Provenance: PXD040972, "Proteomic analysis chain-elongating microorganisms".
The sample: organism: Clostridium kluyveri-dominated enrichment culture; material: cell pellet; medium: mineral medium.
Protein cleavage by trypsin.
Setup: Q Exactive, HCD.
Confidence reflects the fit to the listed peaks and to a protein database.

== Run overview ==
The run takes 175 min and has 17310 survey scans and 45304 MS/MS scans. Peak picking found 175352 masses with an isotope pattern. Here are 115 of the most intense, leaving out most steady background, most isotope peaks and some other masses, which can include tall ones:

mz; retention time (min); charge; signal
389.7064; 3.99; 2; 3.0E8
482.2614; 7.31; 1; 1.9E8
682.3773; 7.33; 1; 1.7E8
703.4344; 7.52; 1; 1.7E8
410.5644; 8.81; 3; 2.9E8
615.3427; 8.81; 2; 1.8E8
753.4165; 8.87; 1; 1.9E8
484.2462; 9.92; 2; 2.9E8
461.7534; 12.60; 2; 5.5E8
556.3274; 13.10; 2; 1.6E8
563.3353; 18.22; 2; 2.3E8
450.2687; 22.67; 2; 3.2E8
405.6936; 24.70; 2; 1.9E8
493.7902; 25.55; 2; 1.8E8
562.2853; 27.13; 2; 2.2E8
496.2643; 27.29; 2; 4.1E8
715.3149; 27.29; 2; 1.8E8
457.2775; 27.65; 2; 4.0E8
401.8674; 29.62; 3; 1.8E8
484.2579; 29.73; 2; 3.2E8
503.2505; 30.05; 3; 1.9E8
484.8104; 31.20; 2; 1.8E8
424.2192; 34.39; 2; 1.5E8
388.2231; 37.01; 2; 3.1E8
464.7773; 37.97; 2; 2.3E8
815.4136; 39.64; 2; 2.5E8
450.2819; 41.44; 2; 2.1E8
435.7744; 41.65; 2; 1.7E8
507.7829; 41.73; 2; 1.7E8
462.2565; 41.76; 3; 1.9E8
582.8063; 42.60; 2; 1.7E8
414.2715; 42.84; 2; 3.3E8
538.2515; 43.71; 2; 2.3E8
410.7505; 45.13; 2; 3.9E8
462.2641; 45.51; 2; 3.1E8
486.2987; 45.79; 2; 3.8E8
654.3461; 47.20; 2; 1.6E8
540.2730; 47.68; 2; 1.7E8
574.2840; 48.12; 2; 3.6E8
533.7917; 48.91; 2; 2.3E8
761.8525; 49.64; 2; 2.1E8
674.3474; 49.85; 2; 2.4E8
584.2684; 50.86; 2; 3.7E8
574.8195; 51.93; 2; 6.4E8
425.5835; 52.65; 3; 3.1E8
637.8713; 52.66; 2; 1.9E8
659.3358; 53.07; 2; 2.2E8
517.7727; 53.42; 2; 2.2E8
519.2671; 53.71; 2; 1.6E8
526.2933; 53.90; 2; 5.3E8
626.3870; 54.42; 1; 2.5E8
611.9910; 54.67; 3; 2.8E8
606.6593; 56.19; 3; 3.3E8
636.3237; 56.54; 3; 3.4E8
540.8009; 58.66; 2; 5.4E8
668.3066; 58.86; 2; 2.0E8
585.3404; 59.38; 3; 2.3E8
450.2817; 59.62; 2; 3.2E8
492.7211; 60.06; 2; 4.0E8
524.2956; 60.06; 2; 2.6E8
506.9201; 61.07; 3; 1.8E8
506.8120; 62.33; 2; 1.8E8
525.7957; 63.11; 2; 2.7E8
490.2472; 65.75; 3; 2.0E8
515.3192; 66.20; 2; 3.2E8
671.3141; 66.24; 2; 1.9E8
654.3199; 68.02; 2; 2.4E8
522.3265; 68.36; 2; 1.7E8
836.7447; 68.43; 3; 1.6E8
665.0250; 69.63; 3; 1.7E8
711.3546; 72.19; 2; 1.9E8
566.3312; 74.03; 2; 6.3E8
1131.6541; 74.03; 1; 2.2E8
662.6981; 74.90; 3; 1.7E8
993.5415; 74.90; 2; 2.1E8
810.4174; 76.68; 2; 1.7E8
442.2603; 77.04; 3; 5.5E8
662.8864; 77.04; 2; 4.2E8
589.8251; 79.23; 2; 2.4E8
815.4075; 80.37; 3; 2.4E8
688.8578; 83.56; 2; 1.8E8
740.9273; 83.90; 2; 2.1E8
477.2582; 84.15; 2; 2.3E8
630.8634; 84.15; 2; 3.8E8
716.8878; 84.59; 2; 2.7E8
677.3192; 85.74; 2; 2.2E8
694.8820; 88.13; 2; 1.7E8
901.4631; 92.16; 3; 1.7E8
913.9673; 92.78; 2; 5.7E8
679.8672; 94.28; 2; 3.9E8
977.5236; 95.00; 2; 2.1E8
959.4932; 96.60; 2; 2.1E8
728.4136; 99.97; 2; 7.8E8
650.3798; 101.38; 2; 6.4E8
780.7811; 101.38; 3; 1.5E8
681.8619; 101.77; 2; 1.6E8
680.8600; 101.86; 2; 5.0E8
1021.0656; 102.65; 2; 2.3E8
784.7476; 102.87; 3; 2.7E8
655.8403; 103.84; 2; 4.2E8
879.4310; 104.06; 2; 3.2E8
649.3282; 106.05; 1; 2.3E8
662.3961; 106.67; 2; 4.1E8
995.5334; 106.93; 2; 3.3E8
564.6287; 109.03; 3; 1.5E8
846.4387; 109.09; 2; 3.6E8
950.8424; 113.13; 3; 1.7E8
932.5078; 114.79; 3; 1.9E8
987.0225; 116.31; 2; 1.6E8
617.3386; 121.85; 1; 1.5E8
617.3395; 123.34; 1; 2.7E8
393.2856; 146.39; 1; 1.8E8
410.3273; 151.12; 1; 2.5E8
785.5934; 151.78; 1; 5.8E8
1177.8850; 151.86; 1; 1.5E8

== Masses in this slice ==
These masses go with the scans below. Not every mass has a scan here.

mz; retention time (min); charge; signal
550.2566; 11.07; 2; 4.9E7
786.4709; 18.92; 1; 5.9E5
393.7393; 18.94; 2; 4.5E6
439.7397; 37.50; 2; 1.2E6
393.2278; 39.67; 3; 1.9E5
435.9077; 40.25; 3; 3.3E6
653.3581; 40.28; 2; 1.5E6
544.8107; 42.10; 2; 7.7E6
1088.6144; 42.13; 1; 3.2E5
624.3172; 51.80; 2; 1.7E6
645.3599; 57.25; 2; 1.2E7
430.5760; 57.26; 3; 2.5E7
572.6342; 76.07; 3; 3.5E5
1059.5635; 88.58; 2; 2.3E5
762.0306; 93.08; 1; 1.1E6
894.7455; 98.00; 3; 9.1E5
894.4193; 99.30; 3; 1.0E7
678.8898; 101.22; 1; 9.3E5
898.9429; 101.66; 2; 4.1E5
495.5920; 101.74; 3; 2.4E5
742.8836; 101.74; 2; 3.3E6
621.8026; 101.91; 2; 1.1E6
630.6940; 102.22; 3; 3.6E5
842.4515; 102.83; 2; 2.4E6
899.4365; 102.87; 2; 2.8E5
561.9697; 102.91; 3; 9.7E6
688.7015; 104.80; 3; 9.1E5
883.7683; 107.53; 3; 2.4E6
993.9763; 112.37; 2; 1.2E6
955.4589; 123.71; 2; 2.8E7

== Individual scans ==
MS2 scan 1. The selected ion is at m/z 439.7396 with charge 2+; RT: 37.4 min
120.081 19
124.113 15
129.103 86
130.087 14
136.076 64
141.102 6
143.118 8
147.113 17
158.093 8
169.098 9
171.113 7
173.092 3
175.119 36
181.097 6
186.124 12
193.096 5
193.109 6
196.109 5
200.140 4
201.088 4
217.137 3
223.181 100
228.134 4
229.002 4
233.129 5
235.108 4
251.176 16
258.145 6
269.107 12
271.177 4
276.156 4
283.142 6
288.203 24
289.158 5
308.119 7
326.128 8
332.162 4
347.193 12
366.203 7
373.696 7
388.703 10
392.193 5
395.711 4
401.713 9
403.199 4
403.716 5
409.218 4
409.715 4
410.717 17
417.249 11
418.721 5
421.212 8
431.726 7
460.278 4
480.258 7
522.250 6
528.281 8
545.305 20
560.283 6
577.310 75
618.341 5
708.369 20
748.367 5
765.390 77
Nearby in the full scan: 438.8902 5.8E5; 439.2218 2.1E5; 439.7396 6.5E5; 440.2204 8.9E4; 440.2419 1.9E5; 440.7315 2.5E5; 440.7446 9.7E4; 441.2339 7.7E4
Plausible peptides:
1. IGYQELR [0.98]
Peak annotations:
m/z 136.076: imm Y
m/z 143.118: a2
m/z 158.093: y1-NH3
m/z 171.113: b2
m/z 175.119: y1
m/z 271.177: y2-NH3
m/z 288.203: y2
m/z 417.249: y3
m/z 528.281: y4-NH3
m/z 545.305: y4
m/z 708.369: y5
m/z 748.367: y6-NH3
m/z 765.390: y6

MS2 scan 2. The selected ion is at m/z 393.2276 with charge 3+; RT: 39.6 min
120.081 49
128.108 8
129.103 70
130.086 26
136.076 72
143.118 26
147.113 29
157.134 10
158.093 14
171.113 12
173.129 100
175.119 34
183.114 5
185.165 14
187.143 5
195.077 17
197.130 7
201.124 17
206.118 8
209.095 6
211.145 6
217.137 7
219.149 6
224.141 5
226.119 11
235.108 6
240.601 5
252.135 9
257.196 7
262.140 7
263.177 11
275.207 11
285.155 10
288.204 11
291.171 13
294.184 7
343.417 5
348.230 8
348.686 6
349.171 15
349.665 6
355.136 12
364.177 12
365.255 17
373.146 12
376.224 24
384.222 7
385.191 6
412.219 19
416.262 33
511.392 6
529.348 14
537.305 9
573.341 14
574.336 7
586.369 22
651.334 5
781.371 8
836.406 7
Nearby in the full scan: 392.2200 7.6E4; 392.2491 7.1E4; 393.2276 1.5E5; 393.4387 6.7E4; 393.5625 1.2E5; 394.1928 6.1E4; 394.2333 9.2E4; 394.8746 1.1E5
Plausible peptides:
1. KVSNYGLQLR [0.95]
Peak annotations:
m/z 136.076: imm Y
m/z 158.093: y1-NH3
m/z 175.119: y1
m/z 211.145: b2-NH3
m/z 288.204: y2
m/z 412.219: b4-NH3
m/z 416.262: y3
m/z 529.348: y4
m/z 586.369: y5

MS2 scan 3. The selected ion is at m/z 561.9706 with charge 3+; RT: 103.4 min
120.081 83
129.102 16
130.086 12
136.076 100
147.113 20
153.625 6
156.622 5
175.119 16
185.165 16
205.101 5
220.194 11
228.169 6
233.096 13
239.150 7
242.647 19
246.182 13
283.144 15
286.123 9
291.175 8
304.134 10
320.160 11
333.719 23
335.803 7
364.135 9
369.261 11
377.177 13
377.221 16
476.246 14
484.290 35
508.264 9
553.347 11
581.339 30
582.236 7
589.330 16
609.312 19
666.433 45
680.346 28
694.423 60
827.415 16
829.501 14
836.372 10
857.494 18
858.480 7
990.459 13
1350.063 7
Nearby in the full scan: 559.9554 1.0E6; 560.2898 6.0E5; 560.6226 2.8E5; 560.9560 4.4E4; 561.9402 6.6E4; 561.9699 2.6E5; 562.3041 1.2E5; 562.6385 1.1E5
Plausible peptides:
1. IVRDPIYFATMMVK [0.99]
Peak annotations:
m/z 120.081: imm F
m/z 129.102: y1-H2O
m/z 130.086: y1-NH3
m/z 136.076: imm Y
m/z 147.113: y1
m/z 185.165: a2
m/z 205.101: TM-CO internal
m/z 228.169: y2-H2O
m/z 233.096: TM internal
m/z 242.647: b4 2+
m/z 246.182: y2
m/z 286.123: ATM-H2O internal
m/z 291.175: b5 2+
m/z 304.134: ATM internal
m/z 320.160: FAT internal
m/z 364.135: TMM internal
m/z 369.261: b3
m/z 377.221: y3
m/z 484.290: b4
m/z 508.264: y4
m/z 553.347: a5
m/z 581.339: b5
m/z 609.312: y5
m/z 666.433: a6
m/z 680.346: y6
m/z 694.423: b6
m/z 827.415: y7
m/z 857.494: b7

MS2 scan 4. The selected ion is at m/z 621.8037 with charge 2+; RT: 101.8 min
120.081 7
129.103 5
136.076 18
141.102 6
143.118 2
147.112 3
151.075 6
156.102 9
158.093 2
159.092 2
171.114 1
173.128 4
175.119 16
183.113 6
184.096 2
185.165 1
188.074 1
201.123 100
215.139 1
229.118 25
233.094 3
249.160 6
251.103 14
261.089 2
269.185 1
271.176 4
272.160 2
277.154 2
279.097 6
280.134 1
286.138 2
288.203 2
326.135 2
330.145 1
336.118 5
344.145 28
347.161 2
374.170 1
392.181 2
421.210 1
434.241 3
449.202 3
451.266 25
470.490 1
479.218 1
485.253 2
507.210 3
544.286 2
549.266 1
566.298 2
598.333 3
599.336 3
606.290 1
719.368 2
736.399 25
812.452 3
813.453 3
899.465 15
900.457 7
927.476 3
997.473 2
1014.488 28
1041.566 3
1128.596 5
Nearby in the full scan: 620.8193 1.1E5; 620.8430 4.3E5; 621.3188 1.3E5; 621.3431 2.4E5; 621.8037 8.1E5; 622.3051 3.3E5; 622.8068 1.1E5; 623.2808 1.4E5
Plausible peptides:
1. DIDYLGDYLR [0.99]
Peak annotations:
m/z 136.076: imm Y
m/z 143.118: LG-CO internal
m/z 158.093: y1-NH3
m/z 171.114: LG internal
m/z 175.119: y1
m/z 201.123: a2
m/z 229.118: b2
m/z 249.160: YL-CO internal
m/z 251.103: DY-CO internal
m/z 271.176: y2-NH3
m/z 277.154: YL internal
m/z 279.097: DY internal
m/z 286.138: LGD internal
m/z 288.203: y2
m/z 326.135: b3-H2O
m/z 336.118: GDY internal
m/z 344.145: b3
m/z 392.181: IDY internal
m/z 434.241: y3-NH3
m/z 449.202: DYLG internal
m/z 451.266: y3
m/z 507.210: b4
m/z 549.266: y4-NH3
m/z 566.298: y4
m/z 606.290: y5-NH3
m/z 719.368: y6-NH3
m/z 736.399: y6
m/z 899.465: y7
m/z 1014.488: y8

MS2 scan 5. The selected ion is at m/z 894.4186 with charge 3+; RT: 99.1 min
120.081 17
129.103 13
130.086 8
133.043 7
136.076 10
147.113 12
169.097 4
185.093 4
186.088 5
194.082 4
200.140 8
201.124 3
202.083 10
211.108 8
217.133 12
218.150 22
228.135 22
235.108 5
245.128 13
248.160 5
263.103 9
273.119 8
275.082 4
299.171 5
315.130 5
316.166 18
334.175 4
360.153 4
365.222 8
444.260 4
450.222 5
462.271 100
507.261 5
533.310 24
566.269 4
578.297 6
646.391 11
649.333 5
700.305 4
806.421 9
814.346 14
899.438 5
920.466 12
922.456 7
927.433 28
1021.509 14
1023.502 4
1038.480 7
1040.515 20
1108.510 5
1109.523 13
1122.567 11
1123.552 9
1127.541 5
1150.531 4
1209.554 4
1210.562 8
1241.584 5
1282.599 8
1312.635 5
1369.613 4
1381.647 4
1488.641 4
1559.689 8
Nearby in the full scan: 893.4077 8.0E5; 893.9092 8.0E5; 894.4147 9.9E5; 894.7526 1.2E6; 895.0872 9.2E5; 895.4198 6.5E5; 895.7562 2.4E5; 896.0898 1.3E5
Plausible peptides:
1. FDVNSHNIISNASC(+57.02)TTNC(+57.02)LAPFAK [0.99]
Peak annotations:
m/z 120.081: imm F
m/z 129.103: y1-H2O
m/z 130.086: y1-NH3
m/z 133.043: imm C(cam)
m/z 147.113: y1
m/z 169.097: AP internal
m/z 186.088: NA internal
m/z 200.140: y2-H2O
m/z 201.124: y2-NH3
m/z 202.083: NS internal
m/z 217.133: PF-CO internal
m/z 218.150: y2
m/z 228.135: NI internal
m/z 235.108: a2
m/z 245.128: PF internal
m/z 263.103: b2
m/z 273.119: SNA internal
m/z 275.082: NC(+57.02) internal
m/z 316.166: APF internal
m/z 334.175: a3
m/z 360.153: SNAS internal
m/z 365.222: y3
m/z 444.260: y4-H2O
m/z 462.271: y4
m/z 533.310: y5
m/z 646.391: y6
m/z 700.305: b6
m/z 806.421: y7
m/z 814.346: b7
m/z 899.438: a8
m/z 920.466: y8
m/z 927.433: b8
m/z 1021.509: y9
m/z 1023.502: b9-NH3
m/z 1040.515: b9
m/z 1109.523: b10-H2O
m/z 1122.567: y10
m/z 1127.541: b10
m/z 1241.584: b11
m/z 1282.599: y11
m/z 1312.635: b12
m/z 1369.613: y12
m/z 1381.647: b13-H2O
m/z 1559.689: b14

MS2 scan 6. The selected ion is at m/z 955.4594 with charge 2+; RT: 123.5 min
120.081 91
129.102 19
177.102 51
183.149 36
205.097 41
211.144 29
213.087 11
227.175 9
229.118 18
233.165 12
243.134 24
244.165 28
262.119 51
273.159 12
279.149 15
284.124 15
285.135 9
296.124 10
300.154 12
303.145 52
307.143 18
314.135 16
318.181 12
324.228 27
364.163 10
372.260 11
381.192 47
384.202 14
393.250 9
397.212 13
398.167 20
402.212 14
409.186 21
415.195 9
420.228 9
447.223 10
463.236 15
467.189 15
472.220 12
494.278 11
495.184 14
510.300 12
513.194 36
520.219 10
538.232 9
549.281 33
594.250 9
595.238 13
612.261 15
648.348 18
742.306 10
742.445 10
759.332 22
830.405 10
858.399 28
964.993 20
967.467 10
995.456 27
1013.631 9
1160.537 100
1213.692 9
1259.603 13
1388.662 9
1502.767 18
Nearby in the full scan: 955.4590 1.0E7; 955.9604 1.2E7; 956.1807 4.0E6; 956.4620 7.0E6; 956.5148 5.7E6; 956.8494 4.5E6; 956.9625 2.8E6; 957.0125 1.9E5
Plausible peptides:
1. GFGFIEVPGENDVFVHF [0.98]
Peak annotations:
m/z 120.081: imm F
m/z 177.102: a2
m/z 205.097: b2
m/z 262.119: b3
m/z 284.124: PGE internal
m/z 285.135: y2-H2O
m/z 303.145: y2
m/z 318.181: GFI internal
m/z 381.192: a4
m/z 384.202: y3-H2O
m/z 398.167: PGEN internal
m/z 402.212: y3
m/z 409.186: b4
m/z 447.223: GFIE internal
m/z 513.194: PGEND internal
m/z 549.281: y4
m/z 612.261: PGENDV internal
m/z 648.348: y5
m/z 1160.537: y10
m/z 1259.603: y11

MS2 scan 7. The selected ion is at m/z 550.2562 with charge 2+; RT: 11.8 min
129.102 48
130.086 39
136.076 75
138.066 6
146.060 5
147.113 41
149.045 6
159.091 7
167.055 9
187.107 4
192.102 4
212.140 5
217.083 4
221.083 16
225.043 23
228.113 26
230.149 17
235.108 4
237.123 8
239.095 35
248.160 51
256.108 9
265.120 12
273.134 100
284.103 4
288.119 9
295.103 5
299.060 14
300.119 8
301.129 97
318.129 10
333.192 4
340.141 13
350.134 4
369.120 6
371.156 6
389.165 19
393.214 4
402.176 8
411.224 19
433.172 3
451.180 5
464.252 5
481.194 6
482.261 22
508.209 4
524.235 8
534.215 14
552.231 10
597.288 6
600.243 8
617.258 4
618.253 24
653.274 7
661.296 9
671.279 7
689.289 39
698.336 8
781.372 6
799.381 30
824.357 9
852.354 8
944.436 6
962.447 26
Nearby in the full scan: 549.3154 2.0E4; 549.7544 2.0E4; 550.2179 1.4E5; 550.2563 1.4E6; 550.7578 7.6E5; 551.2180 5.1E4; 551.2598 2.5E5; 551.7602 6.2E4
Plausible peptides: none found

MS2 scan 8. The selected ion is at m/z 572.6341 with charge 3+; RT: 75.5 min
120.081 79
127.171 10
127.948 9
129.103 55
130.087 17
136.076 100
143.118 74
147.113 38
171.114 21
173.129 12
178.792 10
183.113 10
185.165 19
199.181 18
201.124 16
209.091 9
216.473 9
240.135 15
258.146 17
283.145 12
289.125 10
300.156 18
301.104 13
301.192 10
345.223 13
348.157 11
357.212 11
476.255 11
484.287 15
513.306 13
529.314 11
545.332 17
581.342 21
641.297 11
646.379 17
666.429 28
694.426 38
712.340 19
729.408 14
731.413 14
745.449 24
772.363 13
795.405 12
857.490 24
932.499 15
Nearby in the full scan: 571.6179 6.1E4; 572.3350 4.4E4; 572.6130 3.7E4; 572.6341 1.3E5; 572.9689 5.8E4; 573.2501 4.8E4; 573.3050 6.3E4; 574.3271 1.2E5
Against scan 3, this peptide measures about 31.99 Da heavier. Shared peaks include that scan's b4, b5, b6, b7 and y1. Moved by the same mass: scan 3's y5 to 641.297, y6 to 712.340.
Plausible peptides:
1. IVRDPIYFATM(+15.99)M(+15.99)VK [0.99]
Peak annotations:
m/z 120.081: imm F
m/z 129.103: y1-H2O
m/z 130.087: y1-NH3
m/z 136.076: imm Y
m/z 147.113: y1
m/z 185.165: a2
m/z 348.157: y6-NH3 2+
m/z 476.255: y4-CH4SO
m/z 484.287: b4
m/z 581.342: b5
m/z 641.297: y5
m/z 666.429: a6
m/z 694.426: b6
m/z 712.340: y6
m/z 795.405: y7-CH4SO
m/z 857.490: b7

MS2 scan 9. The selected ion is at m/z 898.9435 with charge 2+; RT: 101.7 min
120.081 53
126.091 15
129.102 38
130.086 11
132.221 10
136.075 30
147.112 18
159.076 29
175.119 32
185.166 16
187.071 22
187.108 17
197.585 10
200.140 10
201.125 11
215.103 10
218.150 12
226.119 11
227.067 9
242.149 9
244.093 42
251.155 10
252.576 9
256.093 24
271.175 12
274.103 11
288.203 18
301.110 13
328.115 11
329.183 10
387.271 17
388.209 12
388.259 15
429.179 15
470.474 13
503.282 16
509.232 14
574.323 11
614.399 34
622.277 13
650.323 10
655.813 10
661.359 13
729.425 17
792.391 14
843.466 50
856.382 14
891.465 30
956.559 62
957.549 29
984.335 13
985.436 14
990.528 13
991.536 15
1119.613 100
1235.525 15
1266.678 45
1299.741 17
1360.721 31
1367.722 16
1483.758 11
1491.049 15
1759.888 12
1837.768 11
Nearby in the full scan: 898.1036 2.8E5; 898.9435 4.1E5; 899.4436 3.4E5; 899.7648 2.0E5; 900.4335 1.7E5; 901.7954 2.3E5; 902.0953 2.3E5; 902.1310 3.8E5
Plausible peptides:
1. GEQDTFYINDNLVLR [0.99]
Peak annotations:
m/z 120.081: imm F
m/z 136.075: imm Y
m/z 159.076: a2
m/z 175.119: y1
m/z 187.071: b2
m/z 244.093: QD internal
m/z 271.175: y2-NH3
m/z 288.203: y2
m/z 387.271: y3
m/z 614.399: y5
m/z 729.425: y6
m/z 843.466: y7
m/z 956.559: y8
m/z 1119.613: y9
m/z 1266.678: y10
m/z 1367.722: y11

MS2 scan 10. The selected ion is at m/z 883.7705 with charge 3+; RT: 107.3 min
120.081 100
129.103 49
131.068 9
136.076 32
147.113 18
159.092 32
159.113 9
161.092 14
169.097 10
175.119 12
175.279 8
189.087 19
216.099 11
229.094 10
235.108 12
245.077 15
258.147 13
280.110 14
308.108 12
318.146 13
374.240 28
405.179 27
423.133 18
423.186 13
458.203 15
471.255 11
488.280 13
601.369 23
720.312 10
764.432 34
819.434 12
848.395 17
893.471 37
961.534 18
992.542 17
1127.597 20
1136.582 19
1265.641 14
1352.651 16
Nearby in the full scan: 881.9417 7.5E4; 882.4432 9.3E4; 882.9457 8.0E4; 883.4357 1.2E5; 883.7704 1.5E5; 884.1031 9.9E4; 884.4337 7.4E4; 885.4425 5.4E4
Plausible peptides:
1. STFSIKPTVC(+57.02)FDEGSVEYLNNLK picked at isotope +1 [0.99]
Peak annotations:
m/z 120.081: imm F
m/z 129.103: y1-H2O
m/z 136.076: imm Y
m/z 147.113: y1
m/z 161.092: a2
m/z 189.087: b2
m/z 229.094: NN internal
m/z 235.108: FS internal
m/z 245.077: DE internal
m/z 280.110: C(+57.02)F-CO internal
m/z 308.108: C(+57.02)F internal
m/z 318.146: b3-H2O
m/z 374.240: y3
m/z 405.179: b4-H2O
m/z 423.133: C(+57.02)FD internal
m/z 423.186: b4
m/z 458.203: PTVC(+57.02) internal
m/z 471.255: y4-NH3
m/z 488.280: y4
m/z 601.369: y5
m/z 764.432: y6
m/z 893.471: y7
m/z 961.534: b9
m/z 992.542: y8
m/z 1136.582: y10
m/z 1265.641: y11

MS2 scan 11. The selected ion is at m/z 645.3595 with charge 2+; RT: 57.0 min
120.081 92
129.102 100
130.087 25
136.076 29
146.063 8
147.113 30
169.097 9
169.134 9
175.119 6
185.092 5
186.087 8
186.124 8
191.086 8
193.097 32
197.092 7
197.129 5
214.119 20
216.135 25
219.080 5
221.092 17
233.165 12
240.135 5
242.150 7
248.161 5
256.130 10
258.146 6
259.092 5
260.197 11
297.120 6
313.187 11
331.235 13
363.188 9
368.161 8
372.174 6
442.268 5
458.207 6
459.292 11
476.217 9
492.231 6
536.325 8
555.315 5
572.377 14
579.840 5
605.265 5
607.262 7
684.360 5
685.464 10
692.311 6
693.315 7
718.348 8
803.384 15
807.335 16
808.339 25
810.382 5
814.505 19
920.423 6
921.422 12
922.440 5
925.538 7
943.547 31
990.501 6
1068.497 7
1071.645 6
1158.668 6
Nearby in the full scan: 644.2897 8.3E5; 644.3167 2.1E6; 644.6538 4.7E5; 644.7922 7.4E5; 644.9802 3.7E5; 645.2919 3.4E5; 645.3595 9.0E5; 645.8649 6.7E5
Plausible peptides:
1. MSKEEIIQAIK [0.99]
Peak annotations:
m/z 129.102: y1-H2O
m/z 130.087: y1-NH3
m/z 147.113: y1
m/z 191.086: a2
m/z 219.080: b2
m/z 260.197: y2
m/z 313.187: IQA internal
m/z 331.235: y3
m/z 372.174: EEI internal
m/z 442.268: y4-NH3
m/z 458.207: b4-H2O
m/z 459.292: y4
m/z 476.217: b4
m/z 536.325: y9 2+
m/z 572.377: y5
m/z 579.840: y10 2+
m/z 605.265: b5
m/z 685.464: y6
m/z 718.348: b6
m/z 814.505: y7
m/z 925.538: y8-H2O
m/z 943.547: y8
m/z 1071.645: y9
m/z 1158.668: y10

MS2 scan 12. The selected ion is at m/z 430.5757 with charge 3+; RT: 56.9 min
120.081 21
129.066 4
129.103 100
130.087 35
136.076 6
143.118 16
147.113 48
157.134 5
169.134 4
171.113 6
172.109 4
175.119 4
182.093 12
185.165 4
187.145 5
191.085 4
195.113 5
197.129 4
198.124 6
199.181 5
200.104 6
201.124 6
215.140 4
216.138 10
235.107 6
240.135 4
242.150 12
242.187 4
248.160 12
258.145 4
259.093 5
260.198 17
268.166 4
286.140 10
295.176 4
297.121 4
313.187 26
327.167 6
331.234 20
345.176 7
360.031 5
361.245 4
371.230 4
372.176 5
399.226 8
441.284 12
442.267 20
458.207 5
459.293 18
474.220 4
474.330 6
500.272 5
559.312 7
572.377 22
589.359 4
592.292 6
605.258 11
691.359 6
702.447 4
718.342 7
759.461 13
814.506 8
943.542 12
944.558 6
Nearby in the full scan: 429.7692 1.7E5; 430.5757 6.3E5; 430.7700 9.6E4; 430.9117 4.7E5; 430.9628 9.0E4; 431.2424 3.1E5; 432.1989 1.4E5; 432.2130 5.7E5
The same neutral mass as scan 11, at another charge and at about the same time. The peaks in common include scan 11's b6, y1, y2, y3, y4, y5, y7 and y8.
Plausible peptides:
1. MSKEEIIQAIK [0.99]
Peak annotations:
m/z 129.103: y1-H2O
m/z 130.087: y1-NH3
m/z 147.113: y1
m/z 191.085: a2
m/z 242.187: y2-H2O
m/z 260.198: y2
m/z 313.187: IQA internal
m/z 327.167: SKE-H2O internal
m/z 331.234: y3
m/z 345.176: SKE internal
m/z 372.176: EEI internal
m/z 441.284: y4-H2O
m/z 442.267: y4-NH3
m/z 458.207: b4-H2O
m/z 459.293: y4
m/z 474.220: SKEE internal
m/z 500.272: KEEI internal
m/z 572.377: y5
m/z 605.258: b5
m/z 718.342: b6
m/z 814.506: y7
m/z 943.542: y8

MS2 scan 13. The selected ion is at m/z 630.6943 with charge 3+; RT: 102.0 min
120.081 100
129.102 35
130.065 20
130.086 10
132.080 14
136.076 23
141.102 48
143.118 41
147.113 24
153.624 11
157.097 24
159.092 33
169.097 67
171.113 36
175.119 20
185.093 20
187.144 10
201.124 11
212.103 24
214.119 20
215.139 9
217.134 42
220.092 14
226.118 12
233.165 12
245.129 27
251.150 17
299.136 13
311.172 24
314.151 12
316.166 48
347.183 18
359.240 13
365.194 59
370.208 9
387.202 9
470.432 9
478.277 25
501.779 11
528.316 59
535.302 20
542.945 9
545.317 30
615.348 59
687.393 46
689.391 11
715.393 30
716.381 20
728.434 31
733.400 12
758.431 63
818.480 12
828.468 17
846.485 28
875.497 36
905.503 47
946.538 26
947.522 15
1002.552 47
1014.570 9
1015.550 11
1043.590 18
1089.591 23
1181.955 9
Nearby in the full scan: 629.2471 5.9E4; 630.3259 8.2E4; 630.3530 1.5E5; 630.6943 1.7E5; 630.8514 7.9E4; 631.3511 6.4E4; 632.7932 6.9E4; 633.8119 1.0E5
Plausible peptides:
1. NIHLGPTLPAFLSPNVAK picked at isotope +1 [0.99]
Peak annotations:
m/z 120.081: imm F
m/z 129.102: y1-H2O
m/z 130.086: y1-NH3
m/z 147.113: y1
m/z 201.124: y2-NH3
m/z 299.136: SPN internal
m/z 311.172: PNV internal
m/z 316.166: PAF internal
m/z 347.183: b3-H2O
m/z 365.194: b3
m/z 478.277: b4
m/z 528.316: y5
m/z 535.302: b5
m/z 615.348: y6
m/z 715.393: b7-H2O
m/z 728.434: y7
m/z 733.400: b7
m/z 828.468: b8-H2O
m/z 846.485: b8
m/z 875.497: y8
m/z 946.538: y9
m/z 1014.570: b10
m/z 1043.590: y10

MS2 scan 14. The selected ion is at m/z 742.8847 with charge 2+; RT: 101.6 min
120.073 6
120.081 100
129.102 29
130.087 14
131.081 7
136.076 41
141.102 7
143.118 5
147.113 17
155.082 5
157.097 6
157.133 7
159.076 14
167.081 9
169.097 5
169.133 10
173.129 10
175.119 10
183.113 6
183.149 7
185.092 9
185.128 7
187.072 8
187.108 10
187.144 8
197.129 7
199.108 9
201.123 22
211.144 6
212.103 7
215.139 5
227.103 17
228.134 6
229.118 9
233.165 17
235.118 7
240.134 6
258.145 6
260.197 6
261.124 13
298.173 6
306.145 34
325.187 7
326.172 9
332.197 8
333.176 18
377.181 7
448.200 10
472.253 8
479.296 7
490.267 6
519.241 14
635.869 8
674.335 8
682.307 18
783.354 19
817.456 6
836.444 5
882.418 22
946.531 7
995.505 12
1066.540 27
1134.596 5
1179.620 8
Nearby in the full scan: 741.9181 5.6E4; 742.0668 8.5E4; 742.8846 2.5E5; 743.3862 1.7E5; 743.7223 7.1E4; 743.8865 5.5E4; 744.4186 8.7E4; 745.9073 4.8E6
Plausible peptides:
1. SAFIALVTYADGEK [0.99]
Peak annotations:
m/z 120.081: imm F
m/z 129.102: y1-H2O
m/z 130.087: y1-NH3
m/z 131.081: a2
m/z 136.076: imm Y
m/z 147.113: y1
m/z 157.133: IA-CO internal
m/z 159.076: b2
m/z 173.129: VT-CO internal
m/z 183.113: VT-H2O internal
m/z 185.128: IA internal
m/z 187.072: AD internal
m/z 201.123: VT internal
m/z 258.145: y2-H2O
m/z 306.145: b3
m/z 332.197: AFI internal
m/z 333.176: y3
m/z 448.200: y4
m/z 472.253: b5-H2O
m/z 490.267: b5
m/z 519.241: y5
m/z 682.307: y6
m/z 783.354: y7
m/z 882.418: y8
m/z 995.505: y9
m/z 1066.540: y10
m/z 1134.596: b11-H2O
m/z 1179.620: y11

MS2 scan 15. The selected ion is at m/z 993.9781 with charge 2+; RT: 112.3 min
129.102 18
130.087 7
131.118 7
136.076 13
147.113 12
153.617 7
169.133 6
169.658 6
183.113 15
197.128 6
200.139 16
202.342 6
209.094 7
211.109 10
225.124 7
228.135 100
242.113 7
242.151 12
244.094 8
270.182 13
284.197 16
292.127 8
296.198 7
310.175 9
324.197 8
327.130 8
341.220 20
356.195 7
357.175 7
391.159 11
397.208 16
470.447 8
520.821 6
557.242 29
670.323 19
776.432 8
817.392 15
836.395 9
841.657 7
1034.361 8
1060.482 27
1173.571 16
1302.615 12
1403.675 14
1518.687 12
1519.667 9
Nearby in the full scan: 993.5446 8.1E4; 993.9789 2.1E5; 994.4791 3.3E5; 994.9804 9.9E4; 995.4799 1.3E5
Plausible peptides:
1. INLQDTELNEFLC(+57.02)SYK [0.99]
Peak annotations:
m/z 129.102: y1-H2O
m/z 130.087: y1-NH3
m/z 136.076: imm Y
m/z 147.113: y1
m/z 200.139: a2
m/z 211.109: b2-NH3
m/z 228.135: b2
m/z 242.151: LQ internal
m/z 244.094: QD internal
m/z 310.175: y2
m/z 324.197: b3-NH3
m/z 341.220: b3
m/z 356.195: NLQ internal
m/z 397.208: y3
m/z 557.242: y4
m/z 670.323: y5
m/z 817.392: y6
m/z 1060.482: y8
m/z 1173.571: y9
m/z 1302.615: y10
m/z 1403.675: y11
m/z 1518.687: y12

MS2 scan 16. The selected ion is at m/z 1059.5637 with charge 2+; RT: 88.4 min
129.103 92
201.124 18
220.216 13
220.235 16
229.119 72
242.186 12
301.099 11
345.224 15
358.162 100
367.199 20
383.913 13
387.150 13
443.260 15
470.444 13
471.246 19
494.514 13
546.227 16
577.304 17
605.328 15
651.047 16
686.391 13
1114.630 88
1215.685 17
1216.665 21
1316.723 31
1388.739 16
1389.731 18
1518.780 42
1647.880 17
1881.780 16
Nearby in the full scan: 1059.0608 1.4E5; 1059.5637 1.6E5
Plausible peptides:
1. VEEIKSDTTPTVIVMEGIR picked at isotope +1 [0.90]
Peak annotations:
m/z 201.124: a2
m/z 229.119: b2
m/z 242.186: IK internal
m/z 345.224: y3
m/z 358.162: b3
m/z 471.246: b4
m/z 1114.630: y10
m/z 1215.685: y11
m/z 1316.723: y12
m/z 1518.780: y14

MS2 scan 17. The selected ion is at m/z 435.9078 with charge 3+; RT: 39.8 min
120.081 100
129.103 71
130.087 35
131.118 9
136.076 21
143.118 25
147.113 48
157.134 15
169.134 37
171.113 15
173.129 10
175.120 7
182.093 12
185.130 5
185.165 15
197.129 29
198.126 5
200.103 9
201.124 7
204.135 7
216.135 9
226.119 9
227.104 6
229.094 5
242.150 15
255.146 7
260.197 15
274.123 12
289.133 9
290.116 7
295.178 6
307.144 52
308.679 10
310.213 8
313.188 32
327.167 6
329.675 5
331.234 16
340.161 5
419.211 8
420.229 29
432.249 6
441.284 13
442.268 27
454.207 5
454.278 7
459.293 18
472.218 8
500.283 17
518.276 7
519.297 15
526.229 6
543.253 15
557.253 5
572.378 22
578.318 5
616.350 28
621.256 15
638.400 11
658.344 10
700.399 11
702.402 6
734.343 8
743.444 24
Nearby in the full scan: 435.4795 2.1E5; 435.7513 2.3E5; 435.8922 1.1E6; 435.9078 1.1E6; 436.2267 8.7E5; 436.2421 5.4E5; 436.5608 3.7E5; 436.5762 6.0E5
Compared with scan 12, the neutral mass is about 16.00 Da heavier. Shared peaks include that scan's y1, y2, y3, y4 and y5. Shifted by that mass: scan 12's b5 to 621.256, b6 to 734.343.
Plausible peptides:
1. M(+15.99)SKEEIIQAIK [0.99]
Peak annotations:
m/z 129.103: y1-H2O
m/z 130.087: y1-NH3
m/z 147.113: y1
m/z 260.197: y2
m/z 331.234: y3
m/z 441.284: y4-H2O
m/z 442.268: y4-NH3
m/z 459.293: y4
m/z 572.378: y5
m/z 621.256: b5
m/z 734.343: b6

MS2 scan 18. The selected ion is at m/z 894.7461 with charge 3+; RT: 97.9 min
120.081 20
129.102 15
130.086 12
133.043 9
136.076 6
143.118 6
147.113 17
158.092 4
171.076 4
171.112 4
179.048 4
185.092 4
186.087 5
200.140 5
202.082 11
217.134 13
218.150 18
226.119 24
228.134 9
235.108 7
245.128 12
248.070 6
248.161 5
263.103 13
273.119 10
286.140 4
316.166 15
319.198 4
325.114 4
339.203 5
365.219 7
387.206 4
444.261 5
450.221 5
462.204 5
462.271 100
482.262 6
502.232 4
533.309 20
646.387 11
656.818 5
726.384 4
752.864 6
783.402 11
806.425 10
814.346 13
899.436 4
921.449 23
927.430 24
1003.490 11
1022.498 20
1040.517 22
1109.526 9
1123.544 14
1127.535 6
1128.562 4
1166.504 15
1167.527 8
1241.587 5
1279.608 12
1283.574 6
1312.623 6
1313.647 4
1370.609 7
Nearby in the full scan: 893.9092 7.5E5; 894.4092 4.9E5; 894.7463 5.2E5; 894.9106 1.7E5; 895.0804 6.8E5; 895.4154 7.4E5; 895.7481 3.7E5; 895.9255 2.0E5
Compared with scan 5, the neutral mass is about 0.98 Da heavier. Shared peaks include that scan's b12, y1, y2, y3, y4, y5, y6 and y7. Shifted by that mass: scan 5's y8 to 921.449, y9 to 1022.498, y10 to 1123.544, y11 to 1283.574, y12 to 1370.609.
Plausible peptides:
1. FDVNSHNIISNASC(+57.02)TTN(+0.98)C(+57.02)LAPFAK [0.99]
Peak annotations:
m/z 120.081: imm F
m/z 129.102: y1-H2O
m/z 130.086: y1-NH3
m/z 133.043: imm C(cam)
m/z 147.113: y1
m/z 158.092: NA-CO internal
m/z 186.087: NA internal
m/z 200.140: y2-H2O
m/z 202.082: NS internal
m/z 217.134: PF-CO internal
m/z 218.150: y2
m/z 228.134: NI internal
m/z 235.108: a2
m/z 245.128: PF internal
m/z 248.070: SC(+57.02) internal
m/z 263.103: b2
m/z 273.119: SNA internal
m/z 316.166: APF internal
m/z 365.219: y3
m/z 444.261: y4-H2O
m/z 462.271: y4
m/z 533.309: y5
m/z 646.387: y6
m/z 656.818: b12 2+
m/z 806.425: y7
m/z 814.346: b7
m/z 899.436: a8
m/z 921.449: y8
m/z 927.430: b8
m/z 1022.498: y9
m/z 1040.517: b9
m/z 1123.544: y10
m/z 1241.587: b11
m/z 1283.574: y11
m/z 1312.623: b12
m/z 1370.609: y12

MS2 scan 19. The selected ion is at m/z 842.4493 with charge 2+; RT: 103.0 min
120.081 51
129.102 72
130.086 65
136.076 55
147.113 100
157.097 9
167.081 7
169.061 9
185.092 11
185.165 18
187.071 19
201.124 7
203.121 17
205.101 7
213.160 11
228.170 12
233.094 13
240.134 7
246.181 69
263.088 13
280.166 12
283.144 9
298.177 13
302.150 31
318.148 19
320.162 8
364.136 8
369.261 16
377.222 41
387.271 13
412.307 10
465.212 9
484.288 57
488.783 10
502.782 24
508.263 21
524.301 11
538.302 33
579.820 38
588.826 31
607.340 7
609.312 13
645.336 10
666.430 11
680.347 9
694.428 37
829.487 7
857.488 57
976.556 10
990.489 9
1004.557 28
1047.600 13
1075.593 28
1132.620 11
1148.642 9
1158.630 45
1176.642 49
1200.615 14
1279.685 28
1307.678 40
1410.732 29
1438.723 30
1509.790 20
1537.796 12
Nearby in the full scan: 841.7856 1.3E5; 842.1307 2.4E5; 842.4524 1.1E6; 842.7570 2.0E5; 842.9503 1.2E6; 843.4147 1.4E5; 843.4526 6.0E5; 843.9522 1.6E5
Same neutral mass as scan 3, in a different charge state and at about the same time. Recurring here: that scan's b6, b7, y1, y2, y3, y4, y5 and y6.
Plausible peptides:
1. IVRDPIYFATMMVK [0.99]
Peak annotations:
m/z 120.081: imm F
m/z 129.102: y1-H2O
m/z 130.086: y1-NH3
m/z 136.076: imm Y
m/z 147.113: y1
m/z 185.165: a2
m/z 205.101: TM-CO internal
m/z 213.160: b2
m/z 228.170: y2-H2O
m/z 233.094: TM internal
m/z 246.181: y2
m/z 263.088: MM internal
m/z 302.150: FAT-H2O internal
m/z 320.162: FAT internal
m/z 364.136: TMM internal
m/z 369.261: b3
m/z 377.222: y3
m/z 484.288: b4
m/z 502.782: b8 2+
m/z 508.263: y4
m/z 538.302: b9 2+
m/z 579.820: b10-H2O 2+
m/z 588.826: b10 2+
m/z 609.312: y5
m/z 645.336: b11-H2O 2+
m/z 666.430: a6
m/z 680.347: y6
m/z 694.428: b6
m/z 857.488: b7
m/z 976.556: a8
m/z 990.489: y8
m/z 1004.557: b8
m/z 1047.600: a9
m/z 1075.593: b9
m/z 1148.642: a10
m/z 1158.630: b10-H2O
m/z 1176.642: b10
m/z 1200.615: y10
m/z 1279.685: a11
m/z 1307.678: b11
m/z 1410.732: a12
m/z 1438.723: b12
m/z 1509.790: a13
m/z 1537.796: b13

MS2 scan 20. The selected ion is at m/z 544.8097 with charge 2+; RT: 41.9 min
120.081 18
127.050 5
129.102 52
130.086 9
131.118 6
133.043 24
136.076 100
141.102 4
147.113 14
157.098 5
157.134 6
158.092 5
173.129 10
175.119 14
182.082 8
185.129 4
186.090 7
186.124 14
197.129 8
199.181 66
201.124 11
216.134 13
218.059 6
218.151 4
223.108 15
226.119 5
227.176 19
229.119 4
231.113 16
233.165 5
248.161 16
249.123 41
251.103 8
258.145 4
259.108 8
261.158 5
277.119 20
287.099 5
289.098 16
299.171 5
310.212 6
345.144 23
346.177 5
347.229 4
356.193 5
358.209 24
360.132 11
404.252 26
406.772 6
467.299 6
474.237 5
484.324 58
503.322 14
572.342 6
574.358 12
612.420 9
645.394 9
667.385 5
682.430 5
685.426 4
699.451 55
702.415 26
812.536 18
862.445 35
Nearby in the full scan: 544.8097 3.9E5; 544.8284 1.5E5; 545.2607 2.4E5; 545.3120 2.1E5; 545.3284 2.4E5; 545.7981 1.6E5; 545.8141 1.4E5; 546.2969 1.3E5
Plausible peptides:
1. LLC(+57.02)GAAVGVTK [0.99]
Peak annotations:
m/z 129.102: y1-H2O
m/z 130.086: y1-NH3
m/z 133.043: imm C(cam)
m/z 147.113: y1
m/z 199.181: a2
m/z 227.176: b2
m/z 248.161: y2
m/z 258.145: GVT internal
m/z 289.098: C(+57.02)GA internal
m/z 299.171: GAAV internal
m/z 347.229: y3
m/z 360.132: C(+57.02)GAA internal
m/z 404.252: y4
m/z 503.322: y5
m/z 574.358: y6
m/z 645.394: y7
m/z 702.415: y8
m/z 862.445: y9

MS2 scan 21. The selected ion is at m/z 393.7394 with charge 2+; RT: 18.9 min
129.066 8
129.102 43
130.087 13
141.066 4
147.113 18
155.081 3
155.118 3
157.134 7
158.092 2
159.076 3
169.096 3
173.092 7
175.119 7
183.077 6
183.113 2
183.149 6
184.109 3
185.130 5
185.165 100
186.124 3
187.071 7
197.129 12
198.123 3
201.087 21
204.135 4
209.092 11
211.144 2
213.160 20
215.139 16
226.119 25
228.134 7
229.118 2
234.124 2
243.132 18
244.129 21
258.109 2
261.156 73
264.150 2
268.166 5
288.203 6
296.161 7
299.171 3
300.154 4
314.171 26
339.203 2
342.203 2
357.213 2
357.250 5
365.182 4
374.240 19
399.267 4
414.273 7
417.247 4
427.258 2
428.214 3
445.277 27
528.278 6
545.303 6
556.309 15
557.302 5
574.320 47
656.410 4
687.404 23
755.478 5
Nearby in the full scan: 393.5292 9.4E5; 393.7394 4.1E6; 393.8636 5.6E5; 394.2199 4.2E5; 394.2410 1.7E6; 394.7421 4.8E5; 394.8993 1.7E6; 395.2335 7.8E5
Plausible peptides:
1. VLEAINK [0.99]
Peak annotations:
m/z 129.102: y1-H2O
m/z 130.087: y1-NH3
m/z 147.113: y1
m/z 157.134: AI-CO internal
m/z 173.092: EA-CO internal
m/z 183.077: EA-H2O internal
m/z 185.130: AI internal
m/z 185.165: a2
m/z 201.087: EA internal
m/z 213.160: b2
m/z 215.139: LE-CO internal
m/z 228.134: IN internal
m/z 243.132: LE internal
m/z 244.129: y2-NH3
m/z 261.156: y2
m/z 296.161: LEA-H2O internal
m/z 299.171: AIN internal
m/z 314.171: LEA internal
m/z 342.203: b3
m/z 357.213: y3-NH3
m/z 374.240: y3
m/z 427.258: LEAI internal
m/z 428.214: EAIN internal
m/z 445.277: y4
m/z 556.309: y5-H2O
m/z 574.320: y5
m/z 687.404: y6

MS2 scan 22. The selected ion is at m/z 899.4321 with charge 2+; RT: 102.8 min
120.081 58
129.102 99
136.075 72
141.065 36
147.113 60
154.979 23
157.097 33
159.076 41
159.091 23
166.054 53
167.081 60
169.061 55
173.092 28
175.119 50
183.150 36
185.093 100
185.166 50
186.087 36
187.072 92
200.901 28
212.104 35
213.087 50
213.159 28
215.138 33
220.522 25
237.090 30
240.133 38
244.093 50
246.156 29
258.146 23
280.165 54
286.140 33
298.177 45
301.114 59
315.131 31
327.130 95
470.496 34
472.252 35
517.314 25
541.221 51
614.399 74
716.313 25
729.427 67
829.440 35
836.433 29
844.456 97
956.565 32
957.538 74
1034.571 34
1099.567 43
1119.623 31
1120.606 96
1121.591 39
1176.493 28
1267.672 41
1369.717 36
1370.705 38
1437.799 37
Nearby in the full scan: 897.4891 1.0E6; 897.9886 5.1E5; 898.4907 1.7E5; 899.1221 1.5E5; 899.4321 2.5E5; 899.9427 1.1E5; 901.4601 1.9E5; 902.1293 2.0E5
Relative to scan 9, the neutral mass is about 0.98 Da heavier. Recurring here: that scan's b2, y1, y5 and y6. Shifted by that mass: that scan's y7 to 844.456, y8 to 957.538, y9 to 1120.606, y10 to 1267.672.
Plausible peptides:
1. GEQDTFYIN(+0.98)DNLVLR [0.99]
Peak annotations:
m/z 120.081: imm F
m/z 136.075: imm Y
m/z 159.076: a2
m/z 169.061: b2-H2O
m/z 175.119: y1
m/z 187.072: b2
m/z 315.131: b3
m/z 614.399: y5
m/z 729.427: y6
m/z 844.456: y7
m/z 957.538: y8
m/z 1120.606: y9
m/z 1267.672: y10

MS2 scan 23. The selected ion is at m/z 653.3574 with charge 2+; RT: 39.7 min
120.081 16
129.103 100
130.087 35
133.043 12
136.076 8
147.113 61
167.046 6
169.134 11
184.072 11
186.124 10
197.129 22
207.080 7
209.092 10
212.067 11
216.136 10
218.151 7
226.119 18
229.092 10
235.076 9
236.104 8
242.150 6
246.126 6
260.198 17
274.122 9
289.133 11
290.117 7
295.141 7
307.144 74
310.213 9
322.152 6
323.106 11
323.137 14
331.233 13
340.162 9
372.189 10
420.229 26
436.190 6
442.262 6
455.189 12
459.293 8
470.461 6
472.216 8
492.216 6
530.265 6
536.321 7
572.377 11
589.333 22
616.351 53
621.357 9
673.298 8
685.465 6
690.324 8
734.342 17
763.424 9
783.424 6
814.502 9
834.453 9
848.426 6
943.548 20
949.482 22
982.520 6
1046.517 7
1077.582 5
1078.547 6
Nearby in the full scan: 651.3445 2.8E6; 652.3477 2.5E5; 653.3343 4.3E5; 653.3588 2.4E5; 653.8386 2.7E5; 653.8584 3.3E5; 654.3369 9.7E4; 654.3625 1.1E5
Same neutral mass as scan 17, in a different charge state and at about the same time. The peaks in common include that scan's b6, y1, y2, y3, y4 and y5.
Plausible peptides:
1. M(+15.99)SKEEIIQAIK [0.99]
Peak annotations:
m/z 129.103: y1-H2O
m/z 130.087: y1-NH3
m/z 147.113: y1
m/z 207.080: a2
m/z 235.076: b2
m/z 260.198: y2
m/z 331.233: y3
m/z 442.262: y4-NH3
m/z 459.293: y4
m/z 492.216: b4
m/z 536.321: y9 2+
m/z 572.377: y5
m/z 621.357: prec-CH4SO 2+
m/z 685.465: y6
m/z 734.342: b6
m/z 783.424: b7-CH4SO
m/z 814.502: y7
m/z 943.548: y8
m/z 982.520: b9-CH4SO
m/z 1046.517: b9

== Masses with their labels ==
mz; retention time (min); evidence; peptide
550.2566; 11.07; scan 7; unknown
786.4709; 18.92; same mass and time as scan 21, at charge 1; VLEAINK
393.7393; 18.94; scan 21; VLEAINK
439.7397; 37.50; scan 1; IGYQELR
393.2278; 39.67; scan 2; KVSNYGLQLR
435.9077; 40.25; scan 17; M(+15.99)SKEEIIQAIK
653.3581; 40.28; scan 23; M(+15.99)SKEEIIQAIK
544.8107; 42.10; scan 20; LLC(+57.02)GAAVGVTK
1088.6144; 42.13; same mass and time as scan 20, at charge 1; LLC(+57.02)GAAVGVTK
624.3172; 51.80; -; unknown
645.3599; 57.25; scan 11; MSKEEIIQAIK
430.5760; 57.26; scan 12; MSKEEIIQAIK
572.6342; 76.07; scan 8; IVRDPIYFATM(+15.99)M(+15.99)VK
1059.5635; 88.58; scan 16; VEEIKSDTTPTVIVMEGIR picked at isotope +1
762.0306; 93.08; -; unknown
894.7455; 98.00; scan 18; FDVNSHNIISNASC(+57.02)TTN(+0.98)C(+57.02)LAPFAK
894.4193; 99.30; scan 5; FDVNSHNIISNASC(+57.02)TTNC(+57.02)LAPFAK
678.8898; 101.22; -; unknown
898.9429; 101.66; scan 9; GEQDTFYINDNLVLR
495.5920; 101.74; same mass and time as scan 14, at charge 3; SAFIALVTYADGEK
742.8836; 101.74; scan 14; SAFIALVTYADGEK
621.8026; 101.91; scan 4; DIDYLGDYLR
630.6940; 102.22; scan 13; NIHLGPTLPAFLSPNVAK picked at isotope +1
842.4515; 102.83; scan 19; IVRDPIYFATMMVK
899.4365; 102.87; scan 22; GEQDTFYIN(+0.98)DNLVLR
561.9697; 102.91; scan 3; IVRDPIYFATMMVK
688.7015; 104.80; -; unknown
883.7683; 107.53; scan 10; STFSIKPTVC(+57.02)FDEGSVEYLNNLK picked at isotope +1
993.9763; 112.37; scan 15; INLQDTELNEFLC(+57.02)SYK
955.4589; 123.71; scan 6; GFGFIEVPGENDVFVHF